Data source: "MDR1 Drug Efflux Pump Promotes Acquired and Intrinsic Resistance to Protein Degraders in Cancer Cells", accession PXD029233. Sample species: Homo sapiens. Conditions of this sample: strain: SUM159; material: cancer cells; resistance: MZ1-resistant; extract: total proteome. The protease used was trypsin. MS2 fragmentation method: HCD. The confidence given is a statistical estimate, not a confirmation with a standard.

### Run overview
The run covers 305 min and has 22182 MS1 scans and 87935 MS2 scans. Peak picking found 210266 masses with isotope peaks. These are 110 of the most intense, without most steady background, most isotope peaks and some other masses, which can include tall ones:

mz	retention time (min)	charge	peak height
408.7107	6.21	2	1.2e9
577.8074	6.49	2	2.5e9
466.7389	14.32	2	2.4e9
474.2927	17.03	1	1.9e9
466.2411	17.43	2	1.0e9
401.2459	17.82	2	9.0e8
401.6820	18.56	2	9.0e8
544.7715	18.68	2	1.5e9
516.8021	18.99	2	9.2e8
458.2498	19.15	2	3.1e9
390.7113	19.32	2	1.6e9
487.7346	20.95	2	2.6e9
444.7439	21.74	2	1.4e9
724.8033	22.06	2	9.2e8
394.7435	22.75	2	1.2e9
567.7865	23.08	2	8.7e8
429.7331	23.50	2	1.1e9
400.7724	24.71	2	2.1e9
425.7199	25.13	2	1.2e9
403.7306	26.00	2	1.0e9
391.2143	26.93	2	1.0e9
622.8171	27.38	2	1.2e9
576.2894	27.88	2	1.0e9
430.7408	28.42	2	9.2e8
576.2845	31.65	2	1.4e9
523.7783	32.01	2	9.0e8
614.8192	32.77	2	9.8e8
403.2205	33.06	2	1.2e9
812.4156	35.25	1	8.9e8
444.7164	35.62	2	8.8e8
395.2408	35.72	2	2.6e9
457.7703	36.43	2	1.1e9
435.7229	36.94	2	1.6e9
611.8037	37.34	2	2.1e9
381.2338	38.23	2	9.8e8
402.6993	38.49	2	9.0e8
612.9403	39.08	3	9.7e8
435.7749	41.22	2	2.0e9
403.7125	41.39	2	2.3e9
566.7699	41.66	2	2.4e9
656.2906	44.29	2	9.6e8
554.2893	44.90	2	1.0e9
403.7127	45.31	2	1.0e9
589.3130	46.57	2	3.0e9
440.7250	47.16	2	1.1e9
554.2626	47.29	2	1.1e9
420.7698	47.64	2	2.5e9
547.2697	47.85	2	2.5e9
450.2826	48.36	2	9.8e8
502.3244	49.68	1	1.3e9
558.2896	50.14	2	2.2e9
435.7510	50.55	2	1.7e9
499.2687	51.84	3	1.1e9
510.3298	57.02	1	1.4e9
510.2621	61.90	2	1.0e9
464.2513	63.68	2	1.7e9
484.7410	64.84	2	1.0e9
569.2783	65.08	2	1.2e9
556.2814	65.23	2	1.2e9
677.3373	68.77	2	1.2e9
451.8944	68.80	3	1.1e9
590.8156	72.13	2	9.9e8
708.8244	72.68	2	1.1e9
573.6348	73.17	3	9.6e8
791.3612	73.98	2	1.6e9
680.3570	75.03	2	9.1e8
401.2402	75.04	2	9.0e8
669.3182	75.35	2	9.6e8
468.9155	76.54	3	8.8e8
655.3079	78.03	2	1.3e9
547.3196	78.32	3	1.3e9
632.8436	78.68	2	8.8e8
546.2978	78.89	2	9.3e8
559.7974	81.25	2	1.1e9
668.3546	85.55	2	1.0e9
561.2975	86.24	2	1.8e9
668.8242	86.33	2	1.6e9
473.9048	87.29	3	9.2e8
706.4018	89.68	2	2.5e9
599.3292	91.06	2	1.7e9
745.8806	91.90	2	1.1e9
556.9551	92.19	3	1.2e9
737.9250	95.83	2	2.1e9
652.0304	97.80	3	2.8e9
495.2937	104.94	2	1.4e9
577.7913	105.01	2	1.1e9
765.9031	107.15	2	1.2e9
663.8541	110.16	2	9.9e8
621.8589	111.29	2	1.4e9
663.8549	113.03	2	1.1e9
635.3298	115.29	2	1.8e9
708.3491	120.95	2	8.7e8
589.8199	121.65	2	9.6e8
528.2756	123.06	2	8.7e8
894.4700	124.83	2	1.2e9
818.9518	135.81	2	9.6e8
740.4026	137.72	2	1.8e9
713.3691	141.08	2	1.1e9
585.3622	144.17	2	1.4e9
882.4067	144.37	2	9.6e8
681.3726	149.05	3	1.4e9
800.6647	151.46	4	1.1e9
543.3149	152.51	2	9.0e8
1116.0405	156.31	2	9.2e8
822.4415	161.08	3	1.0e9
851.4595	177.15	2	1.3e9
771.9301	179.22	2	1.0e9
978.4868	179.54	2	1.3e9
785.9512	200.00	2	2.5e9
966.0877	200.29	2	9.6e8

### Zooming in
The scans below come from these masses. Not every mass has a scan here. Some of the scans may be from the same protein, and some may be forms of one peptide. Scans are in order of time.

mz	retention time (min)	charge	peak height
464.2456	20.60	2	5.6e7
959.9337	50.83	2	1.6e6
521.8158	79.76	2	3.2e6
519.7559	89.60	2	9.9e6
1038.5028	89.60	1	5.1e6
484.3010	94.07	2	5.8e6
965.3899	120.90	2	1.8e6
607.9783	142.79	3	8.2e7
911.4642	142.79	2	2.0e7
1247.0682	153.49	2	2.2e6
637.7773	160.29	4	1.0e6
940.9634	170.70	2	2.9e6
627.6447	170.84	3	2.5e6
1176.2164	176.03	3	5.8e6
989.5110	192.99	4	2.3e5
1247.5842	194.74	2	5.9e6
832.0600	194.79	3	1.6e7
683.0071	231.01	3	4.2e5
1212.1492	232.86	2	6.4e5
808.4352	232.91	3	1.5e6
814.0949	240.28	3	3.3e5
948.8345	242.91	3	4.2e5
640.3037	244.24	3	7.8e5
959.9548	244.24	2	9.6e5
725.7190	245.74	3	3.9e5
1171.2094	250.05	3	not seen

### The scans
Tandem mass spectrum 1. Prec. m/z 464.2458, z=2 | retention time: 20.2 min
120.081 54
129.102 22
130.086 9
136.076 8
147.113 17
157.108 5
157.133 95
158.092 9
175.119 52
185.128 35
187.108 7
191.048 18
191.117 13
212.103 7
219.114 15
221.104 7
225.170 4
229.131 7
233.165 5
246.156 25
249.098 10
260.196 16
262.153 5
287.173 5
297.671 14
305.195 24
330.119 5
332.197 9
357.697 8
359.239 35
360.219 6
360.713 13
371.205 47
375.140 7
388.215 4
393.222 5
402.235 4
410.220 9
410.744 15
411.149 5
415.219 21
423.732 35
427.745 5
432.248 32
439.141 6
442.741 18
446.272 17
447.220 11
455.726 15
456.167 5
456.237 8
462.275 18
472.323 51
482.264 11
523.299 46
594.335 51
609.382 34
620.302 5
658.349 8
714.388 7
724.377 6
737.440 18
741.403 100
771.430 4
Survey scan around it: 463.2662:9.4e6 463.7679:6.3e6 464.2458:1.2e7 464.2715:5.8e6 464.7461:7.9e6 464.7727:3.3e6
Proposed peptides:
- (carb)-M(ox)QHLIAR	90%
From: Pyruvate kinase PKM (PKM, P14618)
Interpreted peaks:
120.081 54 ?
129.102 22 ?
130.086 9 ?
136.076 8 ?
147.113 17 ?
157.108 5 y1-H2O
157.133 95 ?
158.092 9 y1-NH3
175.119 52 y1
185.128 35 ?
187.108 7 ?
191.048 18 b1
191.117 13 ?
212.103 7 ?
219.114 15 ?
221.104 7 ?
225.170 4 ?
229.131 7 y2-NH3
233.165 5 ?
246.156 25 y2
249.098 10 ?
260.196 16 ?
262.153 5 ?
287.173 5 ?
297.671 14 ?
305.195 24 y5 2+
330.119 5 ?
332.197 9 ?
357.697 8 ?
359.239 35 y3
360.219 6 ?
360.713 13 y6-NH3 2+
371.205 47 ?
375.140 7 ?
388.215 4 ?
393.222 5 ?
402.235 4 ?
410.220 9 ?
410.744 15 ?
411.149 5 ?
415.219 21 ?
423.732 35 ?
427.745 5 ?
432.248 32 p-CH4SO 2+
439.141 6 b3-NH3
442.741 18 ?
446.272 17 ?
447.220 11 ?
455.726 15 p-NH3 2+
456.167 5 b3
456.237 8 ?
462.275 18 ?
472.323 51 y4
482.264 11 ?
523.299 46 ?
594.335 51 ?
609.382 34 y5
620.302 5 ?
658.349 8 ?
714.388 7 ?
724.377 6 ?
737.440 18 y6
741.403 100 ?
771.430 4 ?

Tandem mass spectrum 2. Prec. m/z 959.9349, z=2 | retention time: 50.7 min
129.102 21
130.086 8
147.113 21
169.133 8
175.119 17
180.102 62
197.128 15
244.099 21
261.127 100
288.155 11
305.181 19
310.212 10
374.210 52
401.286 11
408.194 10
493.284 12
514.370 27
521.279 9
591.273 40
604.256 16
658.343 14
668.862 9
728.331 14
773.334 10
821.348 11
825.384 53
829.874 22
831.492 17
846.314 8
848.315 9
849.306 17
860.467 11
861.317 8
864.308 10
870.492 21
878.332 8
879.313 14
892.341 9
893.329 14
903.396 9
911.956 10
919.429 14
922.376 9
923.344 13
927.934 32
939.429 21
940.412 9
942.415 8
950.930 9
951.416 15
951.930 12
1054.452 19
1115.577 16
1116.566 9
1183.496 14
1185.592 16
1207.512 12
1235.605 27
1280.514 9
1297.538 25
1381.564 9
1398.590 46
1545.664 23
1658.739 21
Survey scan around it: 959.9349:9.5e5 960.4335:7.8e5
Proposed peptides:
- IM(ox)LFTNEDNPHGNDSAK	99%
From: X-ray repair cross-complementing protein 6 (XRCC6, P12956)
Interpreted peaks:
129.102 21 y1-H2O
130.086 8 y1-NH3
147.113 21 y1
169.133 8 ?
175.119 17 ?
180.102 62 ?
197.128 15 b2-CH4SO
244.099 21 ?
261.127 100 b2
288.155 11 y3-NH3
305.181 19 y3
310.212 10 b3-CH4SO
374.210 52 b3
401.286 11 ?
408.194 10 int(M(ox)LF)
493.284 12 a4
514.370 27 ?
521.279 9 b4
591.273 40 y6
604.256 16 ?
658.343 14 ?
668.862 9 ?
728.331 14 y7
773.334 10 y14 2+
821.348 11 ?
825.384 53 y8
829.874 22 y15 2+
831.492 17 ?
846.314 8 ?
848.315 9 ?
849.306 17 ?
860.467 11 ?
861.317 8 ?
864.308 10 ?
870.492 21 ?
878.332 8 ?
879.313 14 ?
892.341 9 ?
893.329 14 ?
903.396 9 y16 2+
911.956 10 ?
919.429 14 ?
922.376 9 ?
923.344 13 ?
927.934 32 p-CH4SO 2+
939.429 21 y9
940.412 9 ?
942.415 8 ?
950.930 9 p-H2O 2+
951.416 15 p-NH3 2+
951.930 12 ?
1054.452 19 y10
1115.577 16 ?
1116.566 9 ?
1183.496 14 y11
1185.592 16 ?
1207.512 12 ?
1235.605 27 ?
1280.514 9 y12-NH3
1297.538 25 y12
1381.564 9 y13-NH3
1398.590 46 y13
1545.664 23 y14
1658.739 21 y15

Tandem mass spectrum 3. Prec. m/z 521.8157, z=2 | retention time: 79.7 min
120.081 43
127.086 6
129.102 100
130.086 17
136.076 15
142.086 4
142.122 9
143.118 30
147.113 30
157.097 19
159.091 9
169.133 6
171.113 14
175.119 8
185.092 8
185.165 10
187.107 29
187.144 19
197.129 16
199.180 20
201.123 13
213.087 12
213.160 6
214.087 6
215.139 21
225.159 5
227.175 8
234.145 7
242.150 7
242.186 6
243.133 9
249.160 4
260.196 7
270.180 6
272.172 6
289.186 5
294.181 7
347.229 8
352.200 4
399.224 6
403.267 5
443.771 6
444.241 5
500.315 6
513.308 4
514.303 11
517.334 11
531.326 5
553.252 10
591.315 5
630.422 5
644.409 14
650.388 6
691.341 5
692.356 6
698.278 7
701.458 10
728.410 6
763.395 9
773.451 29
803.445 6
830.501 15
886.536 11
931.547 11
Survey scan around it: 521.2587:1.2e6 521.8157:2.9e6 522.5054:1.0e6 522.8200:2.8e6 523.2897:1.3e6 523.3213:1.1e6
Proposed peptides:
- VGLELLRDK	99%
From: Stabilin-1 (STAB1, Q9NY15)
Interpreted peaks:
120.081 43 ?
127.086 6 ?
129.102 100 a2
130.086 17 y1-NH3
136.076 15 ?
142.086 4 ?
142.122 9 ?
143.118 30 ?
147.113 30 y1
157.097 19 b2
159.091 9 ?
169.133 6 ?
171.113 14 ?
175.119 8 ?
185.092 8 ?
185.165 10 ?
187.107 29 ?
187.144 19 ?
197.129 16 ?
199.180 20 ?
201.123 13 ?
213.087 12 ?
213.160 6 ?
214.087 6 ?
215.139 21 ?
225.159 5 ?
227.175 8 ?
234.145 7 ?
242.150 7 ?
242.186 6 a3
243.133 9 ?
249.160 4 ?
260.196 7 ?
270.180 6 b3
272.172 6 ?
289.186 5 ?
294.181 7 ?
347.229 8 ?
352.200 4 ?
399.224 6 b4
403.267 5 ?
443.771 6 y7 2+
444.241 5 ?
500.315 6 ?
513.308 4 p-NH3 2+
514.303 11 y4-NH3
517.334 11 ?
531.326 5 y4
553.252 10 ?
591.315 5 ?
630.422 5 ?
644.409 14 y5
650.388 6 ?
691.341 5 ?
692.356 6 ?
698.278 7 ?
701.458 10 ?
728.410 6 ?
763.395 9 ?
773.451 29 y6
803.445 6 ?
830.501 15 ?
886.536 11 y7
931.547 11 ?

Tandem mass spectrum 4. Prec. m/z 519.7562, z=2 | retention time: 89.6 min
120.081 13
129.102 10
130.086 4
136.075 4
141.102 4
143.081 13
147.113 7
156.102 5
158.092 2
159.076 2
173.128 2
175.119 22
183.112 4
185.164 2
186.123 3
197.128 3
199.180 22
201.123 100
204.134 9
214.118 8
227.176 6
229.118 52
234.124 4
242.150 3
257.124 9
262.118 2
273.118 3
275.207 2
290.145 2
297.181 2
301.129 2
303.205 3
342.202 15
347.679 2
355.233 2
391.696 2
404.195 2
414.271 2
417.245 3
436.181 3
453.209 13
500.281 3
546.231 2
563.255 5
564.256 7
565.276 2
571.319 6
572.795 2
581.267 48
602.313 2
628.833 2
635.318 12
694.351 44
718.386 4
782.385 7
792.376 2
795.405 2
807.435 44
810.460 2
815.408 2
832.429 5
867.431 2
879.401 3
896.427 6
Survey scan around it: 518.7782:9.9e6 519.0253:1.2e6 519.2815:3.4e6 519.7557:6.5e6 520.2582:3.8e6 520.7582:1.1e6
Proposed peptides:
- (carb)-VNFAM(ox)NVGK	90%
From: Pyruvate kinase PKM (PKM, P14618)
Interpreted peaks:
120.081 13 imm F
129.102 10 y1-H2O
130.086 4 y1-NH3
136.075 4 ?
141.102 4 ?
143.081 13 b1
147.113 7 y1
156.102 5 ?
158.092 2 ?
159.076 2 ?
173.128 2 ?
175.119 22 ?
183.112 4 ?
185.164 2 ?
186.123 3 y2-H2O
197.128 3 ?
199.180 22 ?
201.123 100 ?
204.134 9 y2
214.118 8 ?
227.176 6 ?
229.118 52 ?
234.124 4 ?
242.150 3 ?
257.124 9 b2
262.118 2 ?
273.118 3 ?
275.207 2 ?
290.145 2 ?
297.181 2 ?
301.129 2 ?
303.205 3 y3
342.202 15 ?
347.679 2 ?
355.233 2 ?
391.696 2 y7 2+
404.195 2 b3
414.271 2 ?
417.245 3 y4
436.181 3 ?
453.209 13 ?
500.281 3 y5-CH4SO
546.231 2 ?
563.255 5 ?
564.256 7 ?
565.276 2 ?
571.319 6 y6-CH4SO
572.795 2 ?
581.267 48 ?
602.313 2 ?
628.833 2 ?
635.318 12 y6
694.351 44 ?
718.386 4 y7-CH4SO
782.385 7 y7
792.376 2 ?
795.405 2 ?
807.435 44 ?
810.460 2 ?
815.408 2 ?
832.429 5 y8-CH4SO
867.431 2 ?
879.401 3 y8-NH3
896.427 6 y8

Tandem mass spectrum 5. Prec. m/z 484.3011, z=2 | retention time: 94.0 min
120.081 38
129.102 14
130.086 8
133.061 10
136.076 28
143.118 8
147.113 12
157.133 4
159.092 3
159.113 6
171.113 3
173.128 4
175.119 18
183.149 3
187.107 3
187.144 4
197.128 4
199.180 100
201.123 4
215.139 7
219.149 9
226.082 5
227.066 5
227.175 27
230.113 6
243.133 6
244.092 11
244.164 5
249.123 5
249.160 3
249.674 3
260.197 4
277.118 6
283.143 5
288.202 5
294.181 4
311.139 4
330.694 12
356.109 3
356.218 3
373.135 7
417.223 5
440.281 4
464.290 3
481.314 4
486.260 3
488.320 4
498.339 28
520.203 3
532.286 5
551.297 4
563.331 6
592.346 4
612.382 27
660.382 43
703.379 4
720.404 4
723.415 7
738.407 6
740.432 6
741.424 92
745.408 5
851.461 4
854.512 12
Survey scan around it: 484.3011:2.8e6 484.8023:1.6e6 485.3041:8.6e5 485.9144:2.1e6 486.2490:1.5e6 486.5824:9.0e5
Proposed peptides:
- LIENPLLR	99%
From: SHC SH2 domain-binding protein 1 (SHCBP1, Q8NEM2)
Interpreted peaks:
120.081 38 ?
129.102 14 ?
130.086 8 ?
133.061 10 ?
136.076 28 ?
143.118 8 ?
147.113 12 ?
157.133 4 ?
159.092 3 ?
159.113 6 ?
171.113 3 ?
173.128 4 ?
175.119 18 y1
183.149 3 ?
187.107 3 ?
187.144 4 ?
197.128 4 ?
199.180 100 a2
201.123 4 ?
215.139 7 int(IE-CO)
219.149 9 ?
226.082 5 int(EN-H2O)
227.066 5 ?
227.175 27 b2
230.113 6 ?
243.133 6 int(IE)
244.092 11 int(EN)
244.164 5 ?
249.123 5 ?
249.160 3 ?
249.674 3 y4 2+
260.197 4 ?
277.118 6 ?
283.143 5 ?
288.202 5 y2
294.181 4 ?
311.139 4 ?
330.694 12 ?
356.109 3 ?
356.218 3 b3
373.135 7 ?
417.223 5 ?
440.281 4 ?
464.290 3 ?
481.314 4 y4-NH3
486.260 3 ?
488.320 4 ?
498.339 28 y4
520.203 3 ?
532.286 5 ?
551.297 4 ?
563.331 6 ?
592.346 4 ?
612.382 27 y5
660.382 43 ?
703.379 4 ?
720.404 4 ?
723.415 7 y6-H2O
738.407 6 ?
740.432 6 ?
741.424 92 y6
745.408 5 ?
851.461 4 ?
854.512 12 y7

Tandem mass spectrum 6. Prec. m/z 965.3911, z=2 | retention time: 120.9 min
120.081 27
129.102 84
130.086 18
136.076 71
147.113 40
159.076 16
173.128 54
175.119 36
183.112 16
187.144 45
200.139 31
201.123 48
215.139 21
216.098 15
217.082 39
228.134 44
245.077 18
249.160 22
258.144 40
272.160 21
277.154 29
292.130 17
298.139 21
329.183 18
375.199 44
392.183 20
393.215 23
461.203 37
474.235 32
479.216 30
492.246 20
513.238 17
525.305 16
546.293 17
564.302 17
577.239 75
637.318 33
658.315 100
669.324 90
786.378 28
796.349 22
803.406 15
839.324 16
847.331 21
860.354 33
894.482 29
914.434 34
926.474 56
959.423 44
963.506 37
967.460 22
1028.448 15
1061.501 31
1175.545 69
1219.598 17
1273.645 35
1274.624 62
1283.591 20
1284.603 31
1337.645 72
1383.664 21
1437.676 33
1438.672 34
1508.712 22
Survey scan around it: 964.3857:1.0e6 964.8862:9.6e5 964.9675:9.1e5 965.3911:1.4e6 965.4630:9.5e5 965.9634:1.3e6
Proposed peptides: unassigned

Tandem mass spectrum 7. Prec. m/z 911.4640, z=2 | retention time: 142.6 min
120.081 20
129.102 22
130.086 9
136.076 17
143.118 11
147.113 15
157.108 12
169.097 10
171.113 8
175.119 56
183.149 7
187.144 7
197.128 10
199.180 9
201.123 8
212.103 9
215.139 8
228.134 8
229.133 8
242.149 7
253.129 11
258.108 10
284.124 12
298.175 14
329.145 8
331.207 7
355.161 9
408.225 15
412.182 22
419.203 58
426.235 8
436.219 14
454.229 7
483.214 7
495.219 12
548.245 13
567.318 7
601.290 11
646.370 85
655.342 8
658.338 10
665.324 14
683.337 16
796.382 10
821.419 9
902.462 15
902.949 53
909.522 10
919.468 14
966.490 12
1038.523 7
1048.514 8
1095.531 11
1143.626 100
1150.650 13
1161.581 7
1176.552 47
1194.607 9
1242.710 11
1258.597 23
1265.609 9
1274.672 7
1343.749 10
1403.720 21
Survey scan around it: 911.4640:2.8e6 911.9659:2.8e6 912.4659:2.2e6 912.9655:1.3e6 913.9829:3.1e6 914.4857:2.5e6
Proposed peptides:
- RFDEILEASDGIMVAR	90%
From: Pyruvate kinase PKM (PKM, P14618)
Interpreted peaks:
120.081 20 imm F
129.102 22 ?
130.086 9 ?
136.076 17 ?
143.118 11 int(GI-CO)
147.113 15 ?
157.108 12 y1-H2O
169.097 10 ?
171.113 8 int(GI)
175.119 56 y1
183.149 7 ?
187.144 7 ?
197.128 10 ?
199.180 9 ?
201.123 8 ?
212.103 9 ?
215.139 8 ?
228.134 8 ?
229.133 8 ?
242.149 7 ?
253.129 11 ?
258.108 10 ?
284.124 12 ?
298.175 14 ?
329.145 8 ?
331.207 7 ?
355.161 9 ?
408.225 15 ?
412.182 22 ?
419.203 58 b3
426.235 8 ?
436.219 14 ?
454.229 7 ?
483.214 7 ?
495.219 12 ?
548.245 13 b4
567.318 7 ?
601.290 11 ?
646.370 85 y6
655.342 8 ?
658.338 10 ?
665.324 14 b12-NH3 2+
683.337 16 ?
796.382 10 ?
821.419 9 ?
902.462 15 p-H2O 2+
902.949 53 p-NH3 2+
909.522 10 ?
919.468 14 y9
966.490 12 ?
1038.523 7 ?
1048.514 8 y10
1095.531 11 ?
1143.626 100 ?
1150.650 13 ?
1161.581 7 y11
1176.552 47 b10
1194.607 9 ?
1242.710 11 ?
1258.597 23 ?
1265.609 9 ?
1274.672 7 y12
1343.749 10 ?
1403.720 21 y13

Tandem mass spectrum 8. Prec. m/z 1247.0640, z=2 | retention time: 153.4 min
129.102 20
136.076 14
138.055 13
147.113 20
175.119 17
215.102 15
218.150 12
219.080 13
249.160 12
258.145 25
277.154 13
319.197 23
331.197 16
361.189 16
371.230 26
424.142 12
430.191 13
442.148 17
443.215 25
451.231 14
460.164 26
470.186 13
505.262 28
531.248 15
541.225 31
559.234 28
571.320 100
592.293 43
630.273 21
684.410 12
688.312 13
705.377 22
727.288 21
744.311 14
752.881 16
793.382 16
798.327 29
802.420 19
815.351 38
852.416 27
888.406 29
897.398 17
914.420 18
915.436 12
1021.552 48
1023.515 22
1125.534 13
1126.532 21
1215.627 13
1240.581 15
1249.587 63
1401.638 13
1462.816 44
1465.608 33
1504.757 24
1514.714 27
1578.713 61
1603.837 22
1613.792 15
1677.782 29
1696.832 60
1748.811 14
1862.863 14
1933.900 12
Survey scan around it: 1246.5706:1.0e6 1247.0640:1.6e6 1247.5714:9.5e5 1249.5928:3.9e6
Proposed peptides: no confident match

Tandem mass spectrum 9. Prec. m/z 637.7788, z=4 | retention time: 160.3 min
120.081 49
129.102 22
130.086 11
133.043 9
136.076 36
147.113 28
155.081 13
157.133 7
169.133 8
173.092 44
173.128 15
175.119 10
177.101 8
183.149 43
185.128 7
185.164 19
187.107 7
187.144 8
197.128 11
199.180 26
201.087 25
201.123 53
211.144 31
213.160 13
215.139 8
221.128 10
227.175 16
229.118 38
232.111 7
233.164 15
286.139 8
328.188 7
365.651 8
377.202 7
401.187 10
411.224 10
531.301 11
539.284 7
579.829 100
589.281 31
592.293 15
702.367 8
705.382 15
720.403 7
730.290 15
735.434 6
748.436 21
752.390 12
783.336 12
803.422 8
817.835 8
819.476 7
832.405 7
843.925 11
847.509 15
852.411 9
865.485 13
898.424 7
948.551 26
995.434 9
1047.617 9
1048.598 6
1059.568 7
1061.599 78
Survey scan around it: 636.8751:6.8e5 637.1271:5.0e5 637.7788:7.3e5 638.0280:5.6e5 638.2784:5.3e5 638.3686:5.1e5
Proposed peptides:
- AEGSDVANAVLDGADC(cam)IM(ox)LSGETAK + a calcium ion in place of two protons (+37.947 Da) (site open)	40%
From: Pyruvate kinase PKM (PKM, P14618), if the peptide is right
Interpreted peaks:
120.081 49 ?
129.102 22 y1-H2O
130.086 11 y1-NH3
133.043 9 imm C(cam)
136.076 36 ?
147.113 28 y1
155.081 13 ?
157.133 7 ?
169.133 8 ?
173.092 44 a2
173.128 15 ?
175.119 10 ?
177.101 8 ?
183.149 43 ?
185.128 7 ?
185.164 19 ?
187.107 7 ?
187.144 8 ?
197.128 11 ?
199.180 26 ?
201.087 25 b2
201.123 53 y2-NH3
211.144 31 ?
213.160 13 ?
215.139 8 ?
221.128 10 ?
227.175 16 ?
229.118 38 ?
232.111 7 ?
233.164 15 ?
286.139 8 ?
328.188 7 ?
365.651 8 ?
377.202 7 ?
401.187 10 ?
411.224 10 ?
531.301 11 ?
539.284 7 ?
579.829 100 ?
589.281 31 ?
592.293 15 y6
702.367 8 ?
705.382 15 y7
720.403 7 ?
730.290 15 ?
735.434 6 ?
748.436 21 ?
752.390 12 ?
783.336 12 ?
803.422 8 ?
817.835 8 y15 2+
819.476 7 ?
832.405 7 ?
843.925 11 ?
847.509 15 ?
852.411 9 y8
865.485 13 ?
898.424 7 ?
948.551 26 ?
995.434 9 y19 2+
1047.617 9 ?
1048.598 6 ?
1059.568 7 ?
1061.599 78 ?

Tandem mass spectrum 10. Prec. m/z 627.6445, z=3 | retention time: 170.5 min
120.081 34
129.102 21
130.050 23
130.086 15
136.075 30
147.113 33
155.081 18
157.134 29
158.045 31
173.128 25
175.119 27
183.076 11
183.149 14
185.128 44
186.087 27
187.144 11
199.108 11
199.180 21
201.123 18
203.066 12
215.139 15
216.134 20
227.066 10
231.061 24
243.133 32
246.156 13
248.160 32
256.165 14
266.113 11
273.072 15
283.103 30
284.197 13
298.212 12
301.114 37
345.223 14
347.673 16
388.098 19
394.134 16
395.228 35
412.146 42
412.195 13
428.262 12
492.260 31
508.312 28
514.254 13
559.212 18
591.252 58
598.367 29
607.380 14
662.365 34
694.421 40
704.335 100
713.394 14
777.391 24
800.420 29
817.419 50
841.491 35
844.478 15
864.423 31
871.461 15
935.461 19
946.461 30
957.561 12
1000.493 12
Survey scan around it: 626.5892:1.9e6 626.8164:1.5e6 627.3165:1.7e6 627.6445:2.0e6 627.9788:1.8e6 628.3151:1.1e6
Proposed peptides:
- (carb)-RFDEILEASDGIM(ox)VAR	75%
From: Pyruvate kinase PKM (PKM, P14618), if the peptide is right
Interpreted peaks:
120.081 34 imm F
129.102 21 ?
130.050 23 ?
130.086 15 ?
136.075 30 ?
147.113 33 ?
155.081 18 ?
157.134 29 ?
158.045 31 ?
173.128 25 ?
175.119 27 y1
183.076 11 ?
183.149 14 ?
185.128 44 ?
186.087 27 ?
187.144 11 ?
199.108 11 ?
199.180 21 ?
201.123 18 ?
203.066 12 ?
215.139 15 ?
216.134 20 ?
227.066 10 ?
231.061 24 ?
243.133 32 ?
246.156 13 y2
248.160 32 ?
256.165 14 ?
266.113 11 ?
273.072 15 ?
283.103 30 ?
284.197 13 ?
298.212 12 ?
301.114 37 ?
345.223 14 y3
347.673 16 ?
388.098 19 ?
394.134 16 ?
395.228 35 ?
412.146 42 ?
412.195 13 ?
428.262 12 y4-CH4SO
492.260 31 y4
508.312 28 ?
514.254 13 ?
559.212 18 ?
591.252 58 b4
598.367 29 y6-CH4SO
607.380 14 ?
662.365 34 y6
694.421 40 ?
704.335 100 b5
713.394 14 y7-CH4SO
777.391 24 y7
800.420 29 y8-CH4SO
817.419 50 b6
841.491 35 ?
844.478 15 ?
864.423 31 y8
871.461 15 y9-CH4SO
935.461 19 y9
946.461 30 b7
957.561 12 ?
1000.493 12 ?

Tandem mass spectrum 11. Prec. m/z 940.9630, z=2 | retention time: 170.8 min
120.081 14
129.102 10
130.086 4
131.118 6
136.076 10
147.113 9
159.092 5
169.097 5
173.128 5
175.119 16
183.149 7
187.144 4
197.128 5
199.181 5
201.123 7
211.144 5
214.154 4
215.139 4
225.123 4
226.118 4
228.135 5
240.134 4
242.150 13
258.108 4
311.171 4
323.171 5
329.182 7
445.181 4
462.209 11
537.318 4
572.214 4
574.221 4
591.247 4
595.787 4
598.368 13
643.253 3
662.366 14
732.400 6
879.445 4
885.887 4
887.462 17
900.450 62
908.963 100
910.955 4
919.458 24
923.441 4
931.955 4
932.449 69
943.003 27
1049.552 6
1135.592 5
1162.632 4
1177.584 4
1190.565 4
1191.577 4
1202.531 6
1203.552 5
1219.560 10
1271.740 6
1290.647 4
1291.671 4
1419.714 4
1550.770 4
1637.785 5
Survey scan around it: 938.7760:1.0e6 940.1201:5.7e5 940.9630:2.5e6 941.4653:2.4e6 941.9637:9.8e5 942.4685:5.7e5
Proposed peptides:
- (carb)-RFDEILEASDGIM(ox)VAR	35%
From: Pyruvate kinase PKM (PKM, P14618), if the peptide is right
Interpreted peaks:
120.081 14 imm F
129.102 10 ?
130.086 4 ?
131.118 6 ?
136.076 10 ?
147.113 9 ?
159.092 5 ?
169.097 5 ?
173.128 5 ?
175.119 16 y1
183.149 7 ?
187.144 4 ?
197.128 5 ?
199.181 5 ?
201.123 7 ?
211.144 5 ?
214.154 4 ?
215.139 4 ?
225.123 4 ?
226.118 4 ?
228.135 5 ?
240.134 4 ?
242.150 13 ?
258.108 4 ?
311.171 4 ?
323.171 5 ?
329.182 7 ?
445.181 4 b3-NH3
462.209 11 b3
537.318 4 ?
572.214 4 ?
574.221 4 b4-NH3
591.247 4 b4
595.787 4 ?
598.368 13 y6-CH4SO
643.253 3 ?
662.366 14 y6
732.400 6 ?
879.445 4 ?
885.887 4 ?
887.462 17 ?
900.450 62 ?
908.963 100 p-CH4SO 2+
910.955 4 ?
919.458 24 ?
923.441 4 ?
931.955 4 p-H2O 2+
932.449 69 p-NH3 2+
943.003 27 ?
1049.552 6 ?
1135.592 5 ?
1162.632 4 ?
1177.584 4 y11
1190.565 4 ?
1191.577 4 ?
1202.531 6 b10-NH3
1203.552 5 ?
1219.560 10 b10
1271.740 6 ?
1290.647 4 ?
1291.671 4 ?
1419.714 4 y13
1550.770 4 ?
1637.785 5 ?

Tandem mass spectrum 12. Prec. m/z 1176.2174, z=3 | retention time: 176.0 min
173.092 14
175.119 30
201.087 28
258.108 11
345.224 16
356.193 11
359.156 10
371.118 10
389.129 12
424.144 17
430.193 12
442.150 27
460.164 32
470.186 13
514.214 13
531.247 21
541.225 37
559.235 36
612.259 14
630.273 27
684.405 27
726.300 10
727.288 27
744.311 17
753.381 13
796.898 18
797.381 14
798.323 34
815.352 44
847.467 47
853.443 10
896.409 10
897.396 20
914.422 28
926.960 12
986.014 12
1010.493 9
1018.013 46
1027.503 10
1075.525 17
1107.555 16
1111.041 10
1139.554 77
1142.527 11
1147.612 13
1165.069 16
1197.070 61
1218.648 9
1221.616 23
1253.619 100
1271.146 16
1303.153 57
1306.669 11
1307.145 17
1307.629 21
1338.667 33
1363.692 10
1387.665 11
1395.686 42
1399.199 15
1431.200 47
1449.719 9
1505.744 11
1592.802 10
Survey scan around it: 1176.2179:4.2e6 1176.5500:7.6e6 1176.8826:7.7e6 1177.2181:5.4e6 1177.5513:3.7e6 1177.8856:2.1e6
Proposed peptides:
- AEGSDVANAVLDGADC(cam)IM(diox)LSGETAKGDYPLEAVR	85%
From: Pyruvate kinase PKM (PKM, P14618)
Interpreted peaks:
173.092 14 a2
175.119 30 y1
201.087 28 b2
258.108 11 b3
345.224 16 y3
356.193 11 int(VANA)
359.156 10 int(GSDV)
371.118 10 ?
389.129 12 int(EGSD)
424.144 17 ?
430.193 12 ?
442.150 27 ?
460.164 32 b5
470.186 13 ?
514.214 13 ?
531.247 21 ?
541.225 37 b6-H2O
559.235 36 b6
612.259 14 b7-H2O
630.273 27 b7
684.405 27 y6
726.300 10 b8-H2O
727.288 27 b8-NH3
744.311 17 b8
753.381 13 y14 2+
796.898 18 y15 2+
797.381 14 ?
798.323 34 b9-NH3
815.352 44 b9
847.467 47 y7
853.443 10 y16 2+
896.409 10 b10-H2O
897.396 20 b10-NH3
914.422 28 b10
926.960 12 ?
986.014 12 ?
1010.493 9 ?
1018.013 46 ?
1027.503 10 b11
1075.525 17 ?
1107.555 16 ?
1111.041 10 ?
1139.554 77 ?
1142.527 11 b12
1147.612 13 y10
1165.069 16 ?
1197.070 61 ?
1218.648 9 y11
1221.616 23 ?
1253.619 100 ?
1271.146 16 ?
1303.153 57 ?
1306.669 11 ?
1307.145 17 ?
1307.629 21 ?
1338.667 33 ?
1363.692 10 ?
1387.665 11 ?
1395.686 42 ?
1399.199 15 ?
1431.200 47 ?
1449.719 9 ?
1505.744 11 y14
1592.802 10 y15

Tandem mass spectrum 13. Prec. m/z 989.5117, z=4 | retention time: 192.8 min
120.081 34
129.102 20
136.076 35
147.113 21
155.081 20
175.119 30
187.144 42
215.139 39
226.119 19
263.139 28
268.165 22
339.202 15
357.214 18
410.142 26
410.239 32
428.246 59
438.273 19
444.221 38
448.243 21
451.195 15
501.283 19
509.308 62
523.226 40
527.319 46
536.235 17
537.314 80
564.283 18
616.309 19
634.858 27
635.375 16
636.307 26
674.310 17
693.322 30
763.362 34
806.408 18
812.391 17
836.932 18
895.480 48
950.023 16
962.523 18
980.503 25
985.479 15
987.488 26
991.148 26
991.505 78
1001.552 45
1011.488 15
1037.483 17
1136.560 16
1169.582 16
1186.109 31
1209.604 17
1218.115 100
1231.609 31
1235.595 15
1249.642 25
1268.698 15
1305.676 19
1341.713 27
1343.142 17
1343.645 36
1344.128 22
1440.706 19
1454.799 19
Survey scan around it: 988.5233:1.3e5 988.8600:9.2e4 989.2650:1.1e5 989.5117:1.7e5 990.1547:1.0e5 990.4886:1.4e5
Proposed peptides:
- RFLELGKEEDFHPELESLDGDLDPGLPSTEDVILK via the M+2 peak	60%
From: ARF GTPase-activating protein GIT1 (GIT1, Q9Y2X7), if the peptide is right
Interpreted peaks:
120.081 34 imm F
129.102 20 y1-H2O
136.076 35 ?
147.113 21 y1
155.081 20 ?
175.119 30 ?
187.144 42 y3 2+
215.139 39 ?
226.119 19 ?
263.139 28 ?
268.165 22 int(PGL)
339.202 15 ?
357.214 18 ?
410.142 26 ?
410.239 32 ?
428.246 59 ?
438.273 19 ?
444.221 38 ?
448.243 21 ?
451.195 15 ?
501.283 19 y9 2+
509.308 62 ?
523.226 40 ?
527.319 46 ?
536.235 17 ?
537.314 80 ?
564.283 18 ?
616.309 19 ?
634.858 27 y12 2+
635.375 16 ?
636.307 26 ?
674.310 17 ?
693.322 30 ?
763.362 34 ?
806.408 18 ?
812.391 17 ?
836.932 18 ?
895.480 48 ?
950.023 16 ?
962.523 18 ?
980.503 25 ?
985.479 15 b16 2+
987.488 26 ?
991.148 26 ?
991.505 78 ?
1001.552 45 y9
1011.488 15 ?
1037.483 17 ?
1136.560 16 y31 3+
1169.582 16 y22-NH3 2+
1186.109 31 ?
1209.604 17 ?
1218.115 100 y23-NH3 2+
1231.609 31 ?
1235.595 15 ?
1249.642 25 ?
1268.698 15 y12
1305.676 19 ?
1341.713 27 ?
1343.142 17 b23 2+
1343.645 36 b23 2+ 13C
1344.128 22 ?
1440.706 19 ?
1454.799 19 ?

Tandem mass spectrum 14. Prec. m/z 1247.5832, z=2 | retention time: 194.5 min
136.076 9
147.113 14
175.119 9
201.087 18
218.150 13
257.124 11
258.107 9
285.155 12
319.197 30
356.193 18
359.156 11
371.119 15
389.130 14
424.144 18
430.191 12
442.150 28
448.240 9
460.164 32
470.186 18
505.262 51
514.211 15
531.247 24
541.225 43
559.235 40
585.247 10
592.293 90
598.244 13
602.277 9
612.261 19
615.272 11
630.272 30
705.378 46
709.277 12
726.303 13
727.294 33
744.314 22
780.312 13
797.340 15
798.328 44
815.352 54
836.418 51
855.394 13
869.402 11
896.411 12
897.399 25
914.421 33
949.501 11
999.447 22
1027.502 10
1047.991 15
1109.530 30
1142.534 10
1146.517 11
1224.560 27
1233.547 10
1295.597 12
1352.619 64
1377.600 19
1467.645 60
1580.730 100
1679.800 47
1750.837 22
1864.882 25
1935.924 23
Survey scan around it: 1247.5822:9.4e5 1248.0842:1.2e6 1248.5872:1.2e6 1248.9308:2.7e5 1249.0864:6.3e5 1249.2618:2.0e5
Against scan 12, the neutral mass is about 1032.48 Da lighter. Shared peaks include that scan's b5, b6, b7, b8, b9, b10, b11 and b12.
Proposed peptides:
- AEGSDVANAVLDGADC(cam)IMLSGETAK	99%
From: Pyruvate kinase PKM (PKM, P14618)
Interpreted peaks:
136.076 9 ?
147.113 14 y1
175.119 9 ?
201.087 18 b2
218.150 13 y2
257.124 11 int(ANA)
258.107 9 b3
285.155 12 int(VAN)
319.197 30 y3
356.193 18 int(VANA)
359.156 11 int(GSDV)
371.119 15 ?
389.130 14 int(EGSD)
424.144 18 ?
430.191 12 ?
442.150 28 ?
448.240 9 y4
460.164 32 b5
470.186 18 ?
505.262 51 y5
514.211 15 ?
531.247 24 ?
541.225 43 b6-H2O
559.235 40 b6
585.247 10 ?
592.293 90 y6
598.244 13 ?
602.277 9 a7
612.261 19 b7-H2O
615.272 11 ?
630.272 30 b7
705.378 46 y7
709.277 12 ?
726.303 13 b8-H2O
727.294 33 b8-NH3
744.314 22 b8
780.312 13 ?
797.340 15 b9-H2O
798.328 44 b9-NH3
815.352 54 b9
836.418 51 y8
855.394 13 ?
869.402 11 ?
896.411 12 b10-H2O
897.399 25 b10-NH3
914.421 33 b10
949.501 11 y9
999.447 22 ?
1027.502 10 b11
1047.991 15 ?
1109.530 30 y10
1142.534 10 b12
1146.517 11 ?
1224.560 27 y11
1233.547 10 ?
1295.597 12 y12
1352.619 64 y13
1377.600 19 ?
1467.645 60 y14
1580.730 100 y15
1679.800 47 y16
1750.837 22 y17
1864.882 25 y18
1935.924 23 y19

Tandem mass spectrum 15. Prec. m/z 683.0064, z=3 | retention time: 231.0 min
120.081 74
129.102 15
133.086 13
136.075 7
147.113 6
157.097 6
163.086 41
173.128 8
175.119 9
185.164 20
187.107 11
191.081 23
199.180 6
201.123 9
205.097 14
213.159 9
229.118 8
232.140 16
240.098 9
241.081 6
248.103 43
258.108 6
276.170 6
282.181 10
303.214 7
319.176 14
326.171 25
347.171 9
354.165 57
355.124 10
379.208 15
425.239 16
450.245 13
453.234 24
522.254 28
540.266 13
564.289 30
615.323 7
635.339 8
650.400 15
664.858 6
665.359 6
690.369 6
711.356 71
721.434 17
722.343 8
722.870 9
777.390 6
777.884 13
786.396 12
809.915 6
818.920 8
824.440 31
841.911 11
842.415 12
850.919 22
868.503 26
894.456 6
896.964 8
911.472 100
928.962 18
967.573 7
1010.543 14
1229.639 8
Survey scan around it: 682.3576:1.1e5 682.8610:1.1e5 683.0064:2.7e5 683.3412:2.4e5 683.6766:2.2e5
Proposed peptides:
- (carb)-FGVEQDVDM(ox)VFASFIRK	85%
From: Pyruvate kinase PKM (PKM, P14618)
Interpreted peaks:
120.081 74 imm F
129.102 15 y1-H2O
133.086 13 ?
136.075 7 ?
147.113 6 y1
157.097 6 ?
163.086 41 a1
173.128 8 ?
175.119 9 ?
185.164 20 ?
187.107 11 ?
191.081 23 b1
199.180 6 ?
201.123 9 ?
205.097 14 ?
213.159 9 ?
229.118 8 ?
232.140 16 ?
240.098 9 ?
241.081 6 ?
248.103 43 b2
258.108 6 ?
276.170 6 ?
282.181 10 ?
303.214 7 y2
319.176 14 a3
326.171 25 ?
347.171 9 b3
354.165 57 ?
355.124 10 ?
379.208 15 ?
425.239 16 ?
450.245 13 ?
453.234 24 ?
522.254 28 ?
540.266 13 ?
564.289 30 ?
615.323 7 y10 2+
635.339 8 ?
650.400 15 y5
664.858 6 y11 2+
665.359 6 y11 2+ 13C
690.369 6 ?
711.356 71 ?
721.434 17 y6
722.343 8 ?
722.870 9 ?
777.390 6 y13-H2O 2+
777.884 13 y13-NH3 2+
786.396 12 y13 2+
809.915 6 ?
818.920 8 y14-CH4SO 2+
824.440 31 ?
841.911 11 y14-H2O 2+
842.415 12 y14-H2O 2+ 13C
850.919 22 y14 2+
868.503 26 y7
894.456 6 ?
896.964 8 y16-CH4SO 2+
911.472 100 ?
928.962 18 y16 2+
967.573 7 y8
1010.543 14 ?
1229.639 8 y10

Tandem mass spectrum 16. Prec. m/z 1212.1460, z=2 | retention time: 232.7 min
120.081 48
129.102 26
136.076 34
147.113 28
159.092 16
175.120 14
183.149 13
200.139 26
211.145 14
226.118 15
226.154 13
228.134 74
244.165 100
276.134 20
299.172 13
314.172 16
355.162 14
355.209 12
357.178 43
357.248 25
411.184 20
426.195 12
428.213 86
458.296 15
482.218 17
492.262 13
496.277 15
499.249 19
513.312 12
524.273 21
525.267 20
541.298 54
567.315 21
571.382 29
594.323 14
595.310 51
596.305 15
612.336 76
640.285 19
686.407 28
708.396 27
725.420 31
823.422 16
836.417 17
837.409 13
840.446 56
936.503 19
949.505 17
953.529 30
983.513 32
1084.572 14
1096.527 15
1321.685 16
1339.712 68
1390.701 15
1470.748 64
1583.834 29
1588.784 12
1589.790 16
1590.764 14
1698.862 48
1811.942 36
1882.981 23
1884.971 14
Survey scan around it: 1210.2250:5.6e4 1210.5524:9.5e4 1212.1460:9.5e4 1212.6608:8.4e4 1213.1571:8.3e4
Proposed peptides:
- NLEALALDLMEPEQAVDLTLPK	99%
From: X-ray repair cross-complementing protein 6 (XRCC6, P12956)
Interpreted peaks:
120.081 48 ?
129.102 26 y1-H2O
136.076 34 ?
147.113 28 y1
159.092 16 ?
175.120 14 ?
183.149 13 int(LP-CO)
200.139 26 a2
211.145 14 int(LP)
226.118 15 ?
226.154 13 y2-H2O
228.134 74 b2
244.165 100 y2
276.134 20 ?
299.172 13 int(QAV)
314.172 16 int(LEA)
355.162 14 int(PEQ)
355.209 12 ?
357.178 43 b3
357.248 25 y3
411.184 20 b4-NH3
426.195 12 int(PEQA)
428.213 86 b4
458.296 15 y4
482.218 17 ?
492.262 13 ?
496.277 15 ?
499.249 19 ?
513.312 12 ?
524.273 21 b5-NH3
525.267 20 int(PEQAV)
541.298 54 b5
567.315 21 ?
571.382 29 y5
594.323 14 b6-H2O
595.310 51 b6-NH3
596.305 15 ?
612.336 76 b6
640.285 19 ?
686.407 28 y6
708.396 27 b7-NH3
725.420 31 b7
823.422 16 b8-NH3
836.417 17 ?
837.409 13 ?
840.446 56 b8
936.503 19 b9-NH3
949.505 17 ?
953.529 30 b9
983.513 32 ?
1084.572 14 b10
1096.527 15 ?
1321.685 16 ?
1339.712 68 y12
1390.701 15 ?
1470.748 64 y13
1583.834 29 y14
1588.784 12 ?
1589.790 16 ?
1590.764 14 ?
1698.862 48 y15
1811.942 36 y16
1882.981 23 y17
1884.971 14 ?

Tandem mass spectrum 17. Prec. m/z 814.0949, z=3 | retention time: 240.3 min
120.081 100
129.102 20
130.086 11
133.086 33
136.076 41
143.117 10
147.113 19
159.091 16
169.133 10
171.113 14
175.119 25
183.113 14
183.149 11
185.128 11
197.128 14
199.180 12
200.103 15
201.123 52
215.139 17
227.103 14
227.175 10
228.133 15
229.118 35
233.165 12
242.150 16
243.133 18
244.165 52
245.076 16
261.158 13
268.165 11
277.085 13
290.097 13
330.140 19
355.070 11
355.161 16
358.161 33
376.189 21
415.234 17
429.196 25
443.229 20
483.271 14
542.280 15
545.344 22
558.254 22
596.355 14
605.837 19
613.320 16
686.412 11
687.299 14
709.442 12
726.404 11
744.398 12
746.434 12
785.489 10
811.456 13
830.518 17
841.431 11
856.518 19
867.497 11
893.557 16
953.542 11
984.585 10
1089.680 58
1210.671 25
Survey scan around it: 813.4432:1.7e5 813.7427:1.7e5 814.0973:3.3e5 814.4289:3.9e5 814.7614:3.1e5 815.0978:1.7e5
Relative to scan 16, the neutral mass is about 16.99 Da heavier. The peaks in common include scan 16's y1, y2 and y6.
Proposed peptides:
- N(deam)LEALALDLM(ox)EPEQAVDLTLPK	95%
From: X-ray repair cross-complementing protein 6 (XRCC6, P12956)
Interpreted peaks:
120.081 100 ?
129.102 20 y1-H2O
130.086 11 y1-NH3
133.086 33 ?
136.076 41 ?
143.117 10 ?
147.113 19 y1
159.091 16 ?
169.133 10 ?
171.113 14 ?
175.119 25 ?
183.113 14 ?
183.149 11 ?
185.128 11 ?
197.128 14 ?
199.180 12 ?
200.103 15 ?
201.123 52 a2
215.139 17 ?
227.103 14 ?
227.175 10 ?
228.133 15 ?
229.118 35 b2
233.165 12 ?
242.150 16 ?
243.133 18 ?
244.165 52 y2
245.076 16 ?
261.158 13 ?
268.165 11 ?
277.085 13 ?
290.097 13 ?
330.140 19 ?
355.070 11 ?
355.161 16 int(PEQ)
358.161 33 b3
376.189 21 ?
415.234 17 ?
429.196 25 b4
443.229 20 ?
483.271 14 ?
542.280 15 b5
545.344 22 ?
558.254 22 ?
596.355 14 ?
605.837 19 y11 2+
613.320 16 b6
686.412 11 y6
687.299 14 ?
709.442 12 ?
726.404 11 b7
744.398 12 ?
746.434 12 ?
785.489 10 ?
811.456 13 ?
830.518 17 ?
841.431 11 b8
856.518 19 y8
867.497 11 ?
893.557 16 ?
953.542 11 ?
984.585 10 ?
1089.680 58 ?
1210.671 25 y11

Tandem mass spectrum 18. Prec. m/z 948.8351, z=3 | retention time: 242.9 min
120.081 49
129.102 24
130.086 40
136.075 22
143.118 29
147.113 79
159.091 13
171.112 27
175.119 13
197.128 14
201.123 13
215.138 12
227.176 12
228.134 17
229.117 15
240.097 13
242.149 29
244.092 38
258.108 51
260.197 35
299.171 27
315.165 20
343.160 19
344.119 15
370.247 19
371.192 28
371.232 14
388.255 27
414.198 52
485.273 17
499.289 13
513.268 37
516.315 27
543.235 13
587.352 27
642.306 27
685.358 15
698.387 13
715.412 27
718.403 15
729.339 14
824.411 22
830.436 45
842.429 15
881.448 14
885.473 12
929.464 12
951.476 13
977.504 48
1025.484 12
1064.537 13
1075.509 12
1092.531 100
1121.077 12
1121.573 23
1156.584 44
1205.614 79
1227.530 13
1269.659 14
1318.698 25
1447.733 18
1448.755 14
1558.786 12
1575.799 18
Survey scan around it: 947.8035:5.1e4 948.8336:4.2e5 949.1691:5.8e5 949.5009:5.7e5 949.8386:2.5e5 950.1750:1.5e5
Proposed peptides:
- AVQDVESLSNLIQEILDFDQAQQIK	90%
From: E3 ubiquitin-protein ligase RNF14 (RNF14, Q9UBS8)
Interpreted peaks:
120.081 49 imm F
129.102 24 y1-H2O
130.086 40 y1-NH3
136.075 22 ?
143.118 29 a2
147.113 79 y1
159.091 13 ?
171.112 27 b2
175.119 13 ?
197.128 14 ?
201.123 13 int(SL)
215.138 12 ?
227.176 12 int(LI)
228.134 17 int(VQ)
229.117 15 int(VE)
240.097 13 int(QE-H2O)
242.149 29 int(IQ)
244.092 38 int(QD)
258.108 51 int(QE)
260.197 35 y2
299.171 27 b3
315.165 20 int(LSN)
343.160 19 int(VQD)
344.119 15 ?
370.247 19 y3-H2O
371.192 28 int(IQE)
371.232 14 y3-NH3
388.255 27 y3
414.198 52 b4
485.273 17 a5
499.289 13 y4-NH3
513.268 37 b5
516.315 27 y4
543.235 13 ?
587.352 27 y5
642.306 27 b6
685.358 15 ?
698.387 13 y6-NH3
715.412 27 y6
718.403 15 ?
729.339 14 b7
824.411 22 b8-H2O
830.436 45 y7
842.429 15 b8
881.448 14 ?
885.473 12 ?
929.464 12 b9
951.476 13 ?
977.504 48 y8
1025.484 12 b10-H2O
1064.537 13 ?
1075.509 12 y9-NH3
1092.531 100 y9
1121.077 12 ?
1121.573 23 ?
1156.584 44 b11
1205.614 79 y10
1227.530 13 ?
1269.659 14 b12
1318.698 25 y11
1447.733 18 y12
1448.755 14 ?
1558.786 12 y13-NH3
1575.799 18 y13

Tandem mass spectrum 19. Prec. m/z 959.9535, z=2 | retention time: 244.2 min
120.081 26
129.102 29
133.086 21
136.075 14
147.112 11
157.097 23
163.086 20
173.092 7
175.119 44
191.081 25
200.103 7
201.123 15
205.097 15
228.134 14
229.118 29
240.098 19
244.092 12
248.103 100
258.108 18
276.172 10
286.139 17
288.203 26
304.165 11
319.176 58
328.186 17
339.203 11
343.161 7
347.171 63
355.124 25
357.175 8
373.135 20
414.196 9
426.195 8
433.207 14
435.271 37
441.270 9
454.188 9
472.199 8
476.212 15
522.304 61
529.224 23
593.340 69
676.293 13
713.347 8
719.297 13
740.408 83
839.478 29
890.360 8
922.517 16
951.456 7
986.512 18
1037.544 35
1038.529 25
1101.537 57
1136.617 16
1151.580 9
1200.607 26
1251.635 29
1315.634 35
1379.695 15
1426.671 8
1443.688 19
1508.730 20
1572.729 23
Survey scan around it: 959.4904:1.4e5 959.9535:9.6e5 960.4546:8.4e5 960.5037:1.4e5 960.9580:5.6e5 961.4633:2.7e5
Against scan 15, the neutral mass is about 128.10 Da lighter. The peaks in common include scan 15's b1, b2 and b3. Moved by the same mass: that scan's y5 to 522.304 (y4 here), y6 to 593.340 (y5 here), y7 to 740.408 (y6 here), y8 to 839.478 (y7 here), y10 to 1101.537 (y9 here).
Proposed peptides:
- (carb)-FGVEQDVDM(ox)VFASFIR	90%
From: Pyruvate kinase PKM (PKM, P14618)
Interpreted peaks:
120.081 26 imm F
129.102 29 int(GV-CO)
133.086 21 ?
136.075 14 ?
147.112 11 ?
157.097 23 int(GV)
163.086 20 a1
173.092 7 ?
175.119 44 y1
191.081 25 b1
200.103 7 ?
201.123 15 int(VE-CO)
205.097 15 ?
228.134 14 ?
229.118 29 int(VE)
240.098 19 int(EQ-H2O)
244.092 12 int(QD)
248.103 100 b2
258.108 18 int(EQ)
276.172 10 ?
286.139 17 int(GVE)
288.203 26 y2
304.165 11 ?
319.176 58 a3
328.186 17 ?
339.203 11 ?
343.161 7 int(QDV)
347.171 63 b3
355.124 25 int(EQD-H2O)
357.175 8 int(VEQ)
373.135 20 int(EQD)
414.196 9 int(GVEQ)
426.195 8 ?
433.207 14 ?
435.271 37 y3
441.270 9 ?
454.188 9 ?
472.199 8 ?
476.212 15 b4
522.304 61 y4
529.224 23 ?
593.340 69 y5
676.293 13 ?
713.347 8 y12-H2O 2+
719.297 13 b6
740.408 83 y6
839.478 29 y7
890.360 8 ?
922.517 16 y8-CH4SO
951.456 7 ?
986.512 18 y8
1037.544 35 y9-CH4SO
1038.529 25 ?
1101.537 57 y9
1136.617 16 ?
1151.580 9 ?
1200.607 26 y10
1251.635 29 y11-CH4SO
1315.634 35 y11
1379.695 15 y12-CH4SO
1426.671 8 y12-NH3
1443.688 19 y12
1508.730 20 y13-CH4SO
1572.729 23 y13

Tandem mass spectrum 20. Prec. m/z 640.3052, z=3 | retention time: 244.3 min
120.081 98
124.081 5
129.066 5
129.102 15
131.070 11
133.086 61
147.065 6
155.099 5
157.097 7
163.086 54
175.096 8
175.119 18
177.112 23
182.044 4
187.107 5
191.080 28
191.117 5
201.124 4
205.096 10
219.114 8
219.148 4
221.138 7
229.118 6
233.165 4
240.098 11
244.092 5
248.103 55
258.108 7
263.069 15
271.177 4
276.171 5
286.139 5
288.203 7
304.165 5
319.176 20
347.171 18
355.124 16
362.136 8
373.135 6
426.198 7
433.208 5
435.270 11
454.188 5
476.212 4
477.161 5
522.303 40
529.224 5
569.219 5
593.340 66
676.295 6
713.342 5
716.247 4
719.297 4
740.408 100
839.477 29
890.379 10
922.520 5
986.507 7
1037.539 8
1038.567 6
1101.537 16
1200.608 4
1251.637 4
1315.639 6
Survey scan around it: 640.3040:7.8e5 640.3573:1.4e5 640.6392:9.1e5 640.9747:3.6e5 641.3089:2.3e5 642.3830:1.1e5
Same neutral mass as scan 19, at another charge and at about the same time. Recurring here: scan 19's y4, y5, y6, y7, y8, y9, y10 and y11.
Proposed peptides:
- (carb)-FGVEQDVDM(ox)VFASFIR	90%
From: Pyruvate kinase PKM (PKM, P14618)
Interpreted peaks:
120.081 98 imm F
124.081 5 ?
129.066 5 ?
129.102 15 int(GV-CO)
131.070 11 ?
133.086 61 ?
147.065 6 ?
155.099 5 ?
157.097 7 int(GV)
163.086 54 a1
175.096 8 ?
175.119 18 y1
177.112 23 ?
182.044 4 ?
187.107 5 ?
191.080 28 b1
191.117 5 int(FA-CO)
201.124 4 int(VE-CO)
205.096 10 ?
219.114 8 int(FA)
219.148 4 ?
221.138 7 ?
229.118 6 int(VE)
233.165 4 ?
240.098 11 int(EQ-H2O)
244.092 5 int(QD)
248.103 55 b2
258.108 7 int(EQ)
263.069 15 int(DM(ox))
271.177 4 y2-NH3
276.171 5 ?
286.139 5 int(GVE)
288.203 7 y2
304.165 5 ?
319.176 20 a3
347.171 18 b3
355.124 16 int(EQD-H2O)
362.136 8 int(VDM(ox))
373.135 6 int(EQD)
426.198 7 ?
433.208 5 ?
435.270 11 y3
454.188 5 ?
476.212 4 b4
477.161 5 int(DVDM(ox))
522.303 40 y4
529.224 5 ?
569.219 5 ?
593.340 66 y5
676.295 6 ?
713.342 5 y12-H2O 2+
716.247 4 ?
719.297 4 b6
740.408 100 y6
839.477 29 y7
890.379 10 ?
922.520 5 ?
986.507 7 y8
1037.539 8 y9-CH4SO
1038.567 6 ?
1101.537 16 y9
1200.608 4 y10
1251.637 4 y11-CH4SO
1315.639 6 y11

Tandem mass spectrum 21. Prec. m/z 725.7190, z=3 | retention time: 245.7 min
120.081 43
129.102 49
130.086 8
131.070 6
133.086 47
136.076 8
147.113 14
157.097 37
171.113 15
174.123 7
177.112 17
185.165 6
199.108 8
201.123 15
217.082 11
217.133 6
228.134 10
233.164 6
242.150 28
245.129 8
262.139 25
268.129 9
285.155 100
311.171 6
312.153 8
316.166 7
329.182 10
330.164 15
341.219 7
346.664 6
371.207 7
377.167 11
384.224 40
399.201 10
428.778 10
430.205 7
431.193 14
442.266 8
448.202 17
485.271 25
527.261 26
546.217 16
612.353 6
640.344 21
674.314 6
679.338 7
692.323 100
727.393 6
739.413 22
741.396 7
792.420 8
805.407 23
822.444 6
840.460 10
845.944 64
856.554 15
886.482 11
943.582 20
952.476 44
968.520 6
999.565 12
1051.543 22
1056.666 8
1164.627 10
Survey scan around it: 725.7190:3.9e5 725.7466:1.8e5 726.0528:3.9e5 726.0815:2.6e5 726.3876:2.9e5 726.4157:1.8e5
Proposed peptides:
- (carb)-IQVTPPGFQLVFLPFADDK	90%
From: X-ray repair cross-complementing protein 6 (XRCC6, P12956)
Interpreted peaks:
120.081 43 imm F
129.102 49 a1
130.086 8 y1-NH3
131.070 6 ?
133.086 47 ?
136.076 8 ?
147.113 14 y1
157.097 37 b1
171.113 15 int(TP-CO)
174.123 7 ?
177.112 17 ?
185.165 6 ?
199.108 8 int(TP)
201.123 15 int(VT)
217.082 11 ?
217.133 6 int(PF-CO)
228.134 10 int(QV)
233.164 6 ?
242.150 28 int(QL)
245.129 8 int(PF)
262.139 25 y2
268.129 9 b2-NH3
285.155 100 b2
311.171 6 int(QVT-H2O)
312.153 8 ?
316.166 7 int(PFA)
329.182 10 int(QVT)
330.164 15 ?
341.219 7 int(QLV)
346.664 6 y6 2+
371.207 7 ?
377.167 11 y3
384.224 40 b3
399.201 10 int(PPGF)
428.778 10 ?
430.205 7 int(PGFQ)
431.193 14 int(PFAD)
442.266 8 ?
448.202 17 y4
485.271 25 b4
527.261 26 int(PPGFQ)
546.217 16 int(PFADD)
612.353 6 ?
640.344 21 int(PPGFQL)
674.314 6 y6-H2O
679.338 7 ?
692.323 100 y6
727.393 6 ?
739.413 22 ?
741.396 7 ?
792.420 8 ?
805.407 23 y7
822.444 6 ?
840.460 10 ?
845.944 64 y15 2+
856.554 15 ?
886.482 11 ?
943.582 20 ?
952.476 44 y8
968.520 6 ?
999.565 12 ?
1051.543 22 y9
1056.666 8 ?
1164.627 10 y10

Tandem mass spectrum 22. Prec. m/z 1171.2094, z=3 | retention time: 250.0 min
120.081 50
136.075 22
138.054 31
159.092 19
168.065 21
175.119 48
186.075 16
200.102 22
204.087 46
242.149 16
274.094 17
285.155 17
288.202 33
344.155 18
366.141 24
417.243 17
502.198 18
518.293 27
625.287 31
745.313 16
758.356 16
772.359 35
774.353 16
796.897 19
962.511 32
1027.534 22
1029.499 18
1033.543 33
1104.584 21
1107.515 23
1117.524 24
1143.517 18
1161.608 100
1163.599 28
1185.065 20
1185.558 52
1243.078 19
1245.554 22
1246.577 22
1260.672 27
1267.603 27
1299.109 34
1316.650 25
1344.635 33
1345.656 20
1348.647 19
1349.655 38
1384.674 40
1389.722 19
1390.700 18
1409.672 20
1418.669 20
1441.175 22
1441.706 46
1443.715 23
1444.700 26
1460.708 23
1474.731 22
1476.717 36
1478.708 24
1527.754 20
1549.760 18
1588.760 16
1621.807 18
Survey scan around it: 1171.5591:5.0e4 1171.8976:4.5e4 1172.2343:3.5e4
Proposed peptides: no confident match

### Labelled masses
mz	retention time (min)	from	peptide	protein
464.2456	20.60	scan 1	(carb)-M(ox)QHLIAR	PKM
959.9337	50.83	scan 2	IM(ox)LFTNEDNPHGNDSAK	XRCC6
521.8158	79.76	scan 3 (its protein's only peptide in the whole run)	VGLELLRDK	STAB1 (rests on one peptide)
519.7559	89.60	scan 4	(carb)-VNFAM(ox)NVGK	PKM
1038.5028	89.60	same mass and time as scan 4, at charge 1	(carb)-VNFAM(ox)NVGK	PKM
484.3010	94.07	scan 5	LIENPLLR	SHCBP1
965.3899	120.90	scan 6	not assigned	-
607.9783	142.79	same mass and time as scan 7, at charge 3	RFDEILEASDGIMVAR	PKM
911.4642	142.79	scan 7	RFDEILEASDGIMVAR	PKM
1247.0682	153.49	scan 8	not assigned	-
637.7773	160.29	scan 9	AEGSDVANAVLDGADC(cam)IM(ox)LSGETAK + a calcium ion in place of two protons (+37.947 Da) (site open) (only a guess)	PKM, if the peptide is right
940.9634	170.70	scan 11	(carb)-RFDEILEASDGIM(ox)VAR (only a guess)	PKM, if the peptide is right
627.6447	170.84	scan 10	(carb)-RFDEILEASDGIM(ox)VAR (uncertain)	PKM, if the peptide is right
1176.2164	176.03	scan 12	AEGSDVANAVLDGADC(cam)IM(diox)LSGETAKGDYPLEAVR	PKM
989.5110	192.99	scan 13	RFLELGKEEDFHPELESLDGDLDPGLPSTEDVILK via the M+2 peak (uncertain)	GIT1, if the peptide is right
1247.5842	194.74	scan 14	AEGSDVANAVLDGADC(cam)IMLSGETAK	PKM
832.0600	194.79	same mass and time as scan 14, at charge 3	AEGSDVANAVLDGADC(cam)IMLSGETAK	PKM
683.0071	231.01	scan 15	(carb)-FGVEQDVDM(ox)VFASFIRK	PKM
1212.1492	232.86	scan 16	NLEALALDLMEPEQAVDLTLPK	XRCC6
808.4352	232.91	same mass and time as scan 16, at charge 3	NLEALALDLMEPEQAVDLTLPK	XRCC6
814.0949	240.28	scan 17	N(deam)LEALALDLM(ox)EPEQAVDLTLPK	XRCC6
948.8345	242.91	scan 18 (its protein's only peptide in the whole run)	AVQDVESLSNLIQEILDFDQAQQIK	RNF14 (rests on one peptide)
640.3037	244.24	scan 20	(carb)-FGVEQDVDM(ox)VFASFIR	PKM
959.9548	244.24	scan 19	(carb)-FGVEQDVDM(ox)VFASFIR	PKM
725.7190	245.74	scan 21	(carb)-IQVTPPGFQLVFLPFADDK	XRCC6
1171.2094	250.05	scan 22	not assigned	-

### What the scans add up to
- Scans 1, 4, 7, 12, 14, 15, 19 and 20: 7 peptides of Pyruvate kinase PKM (PKM, P14618). These scans cover residues 231-247, 279-294, 343-383 and 490-498 of its 531 residues. Scans 9, 10 and 11 may belong here too.
- Scans 2, 16, 17 and 21: 3 peptides of X-ray repair cross-complementing protein 6 (XRCC6, P12956). These scans cover residues 166-182, 425-443 and 489-510 of its 609 residues.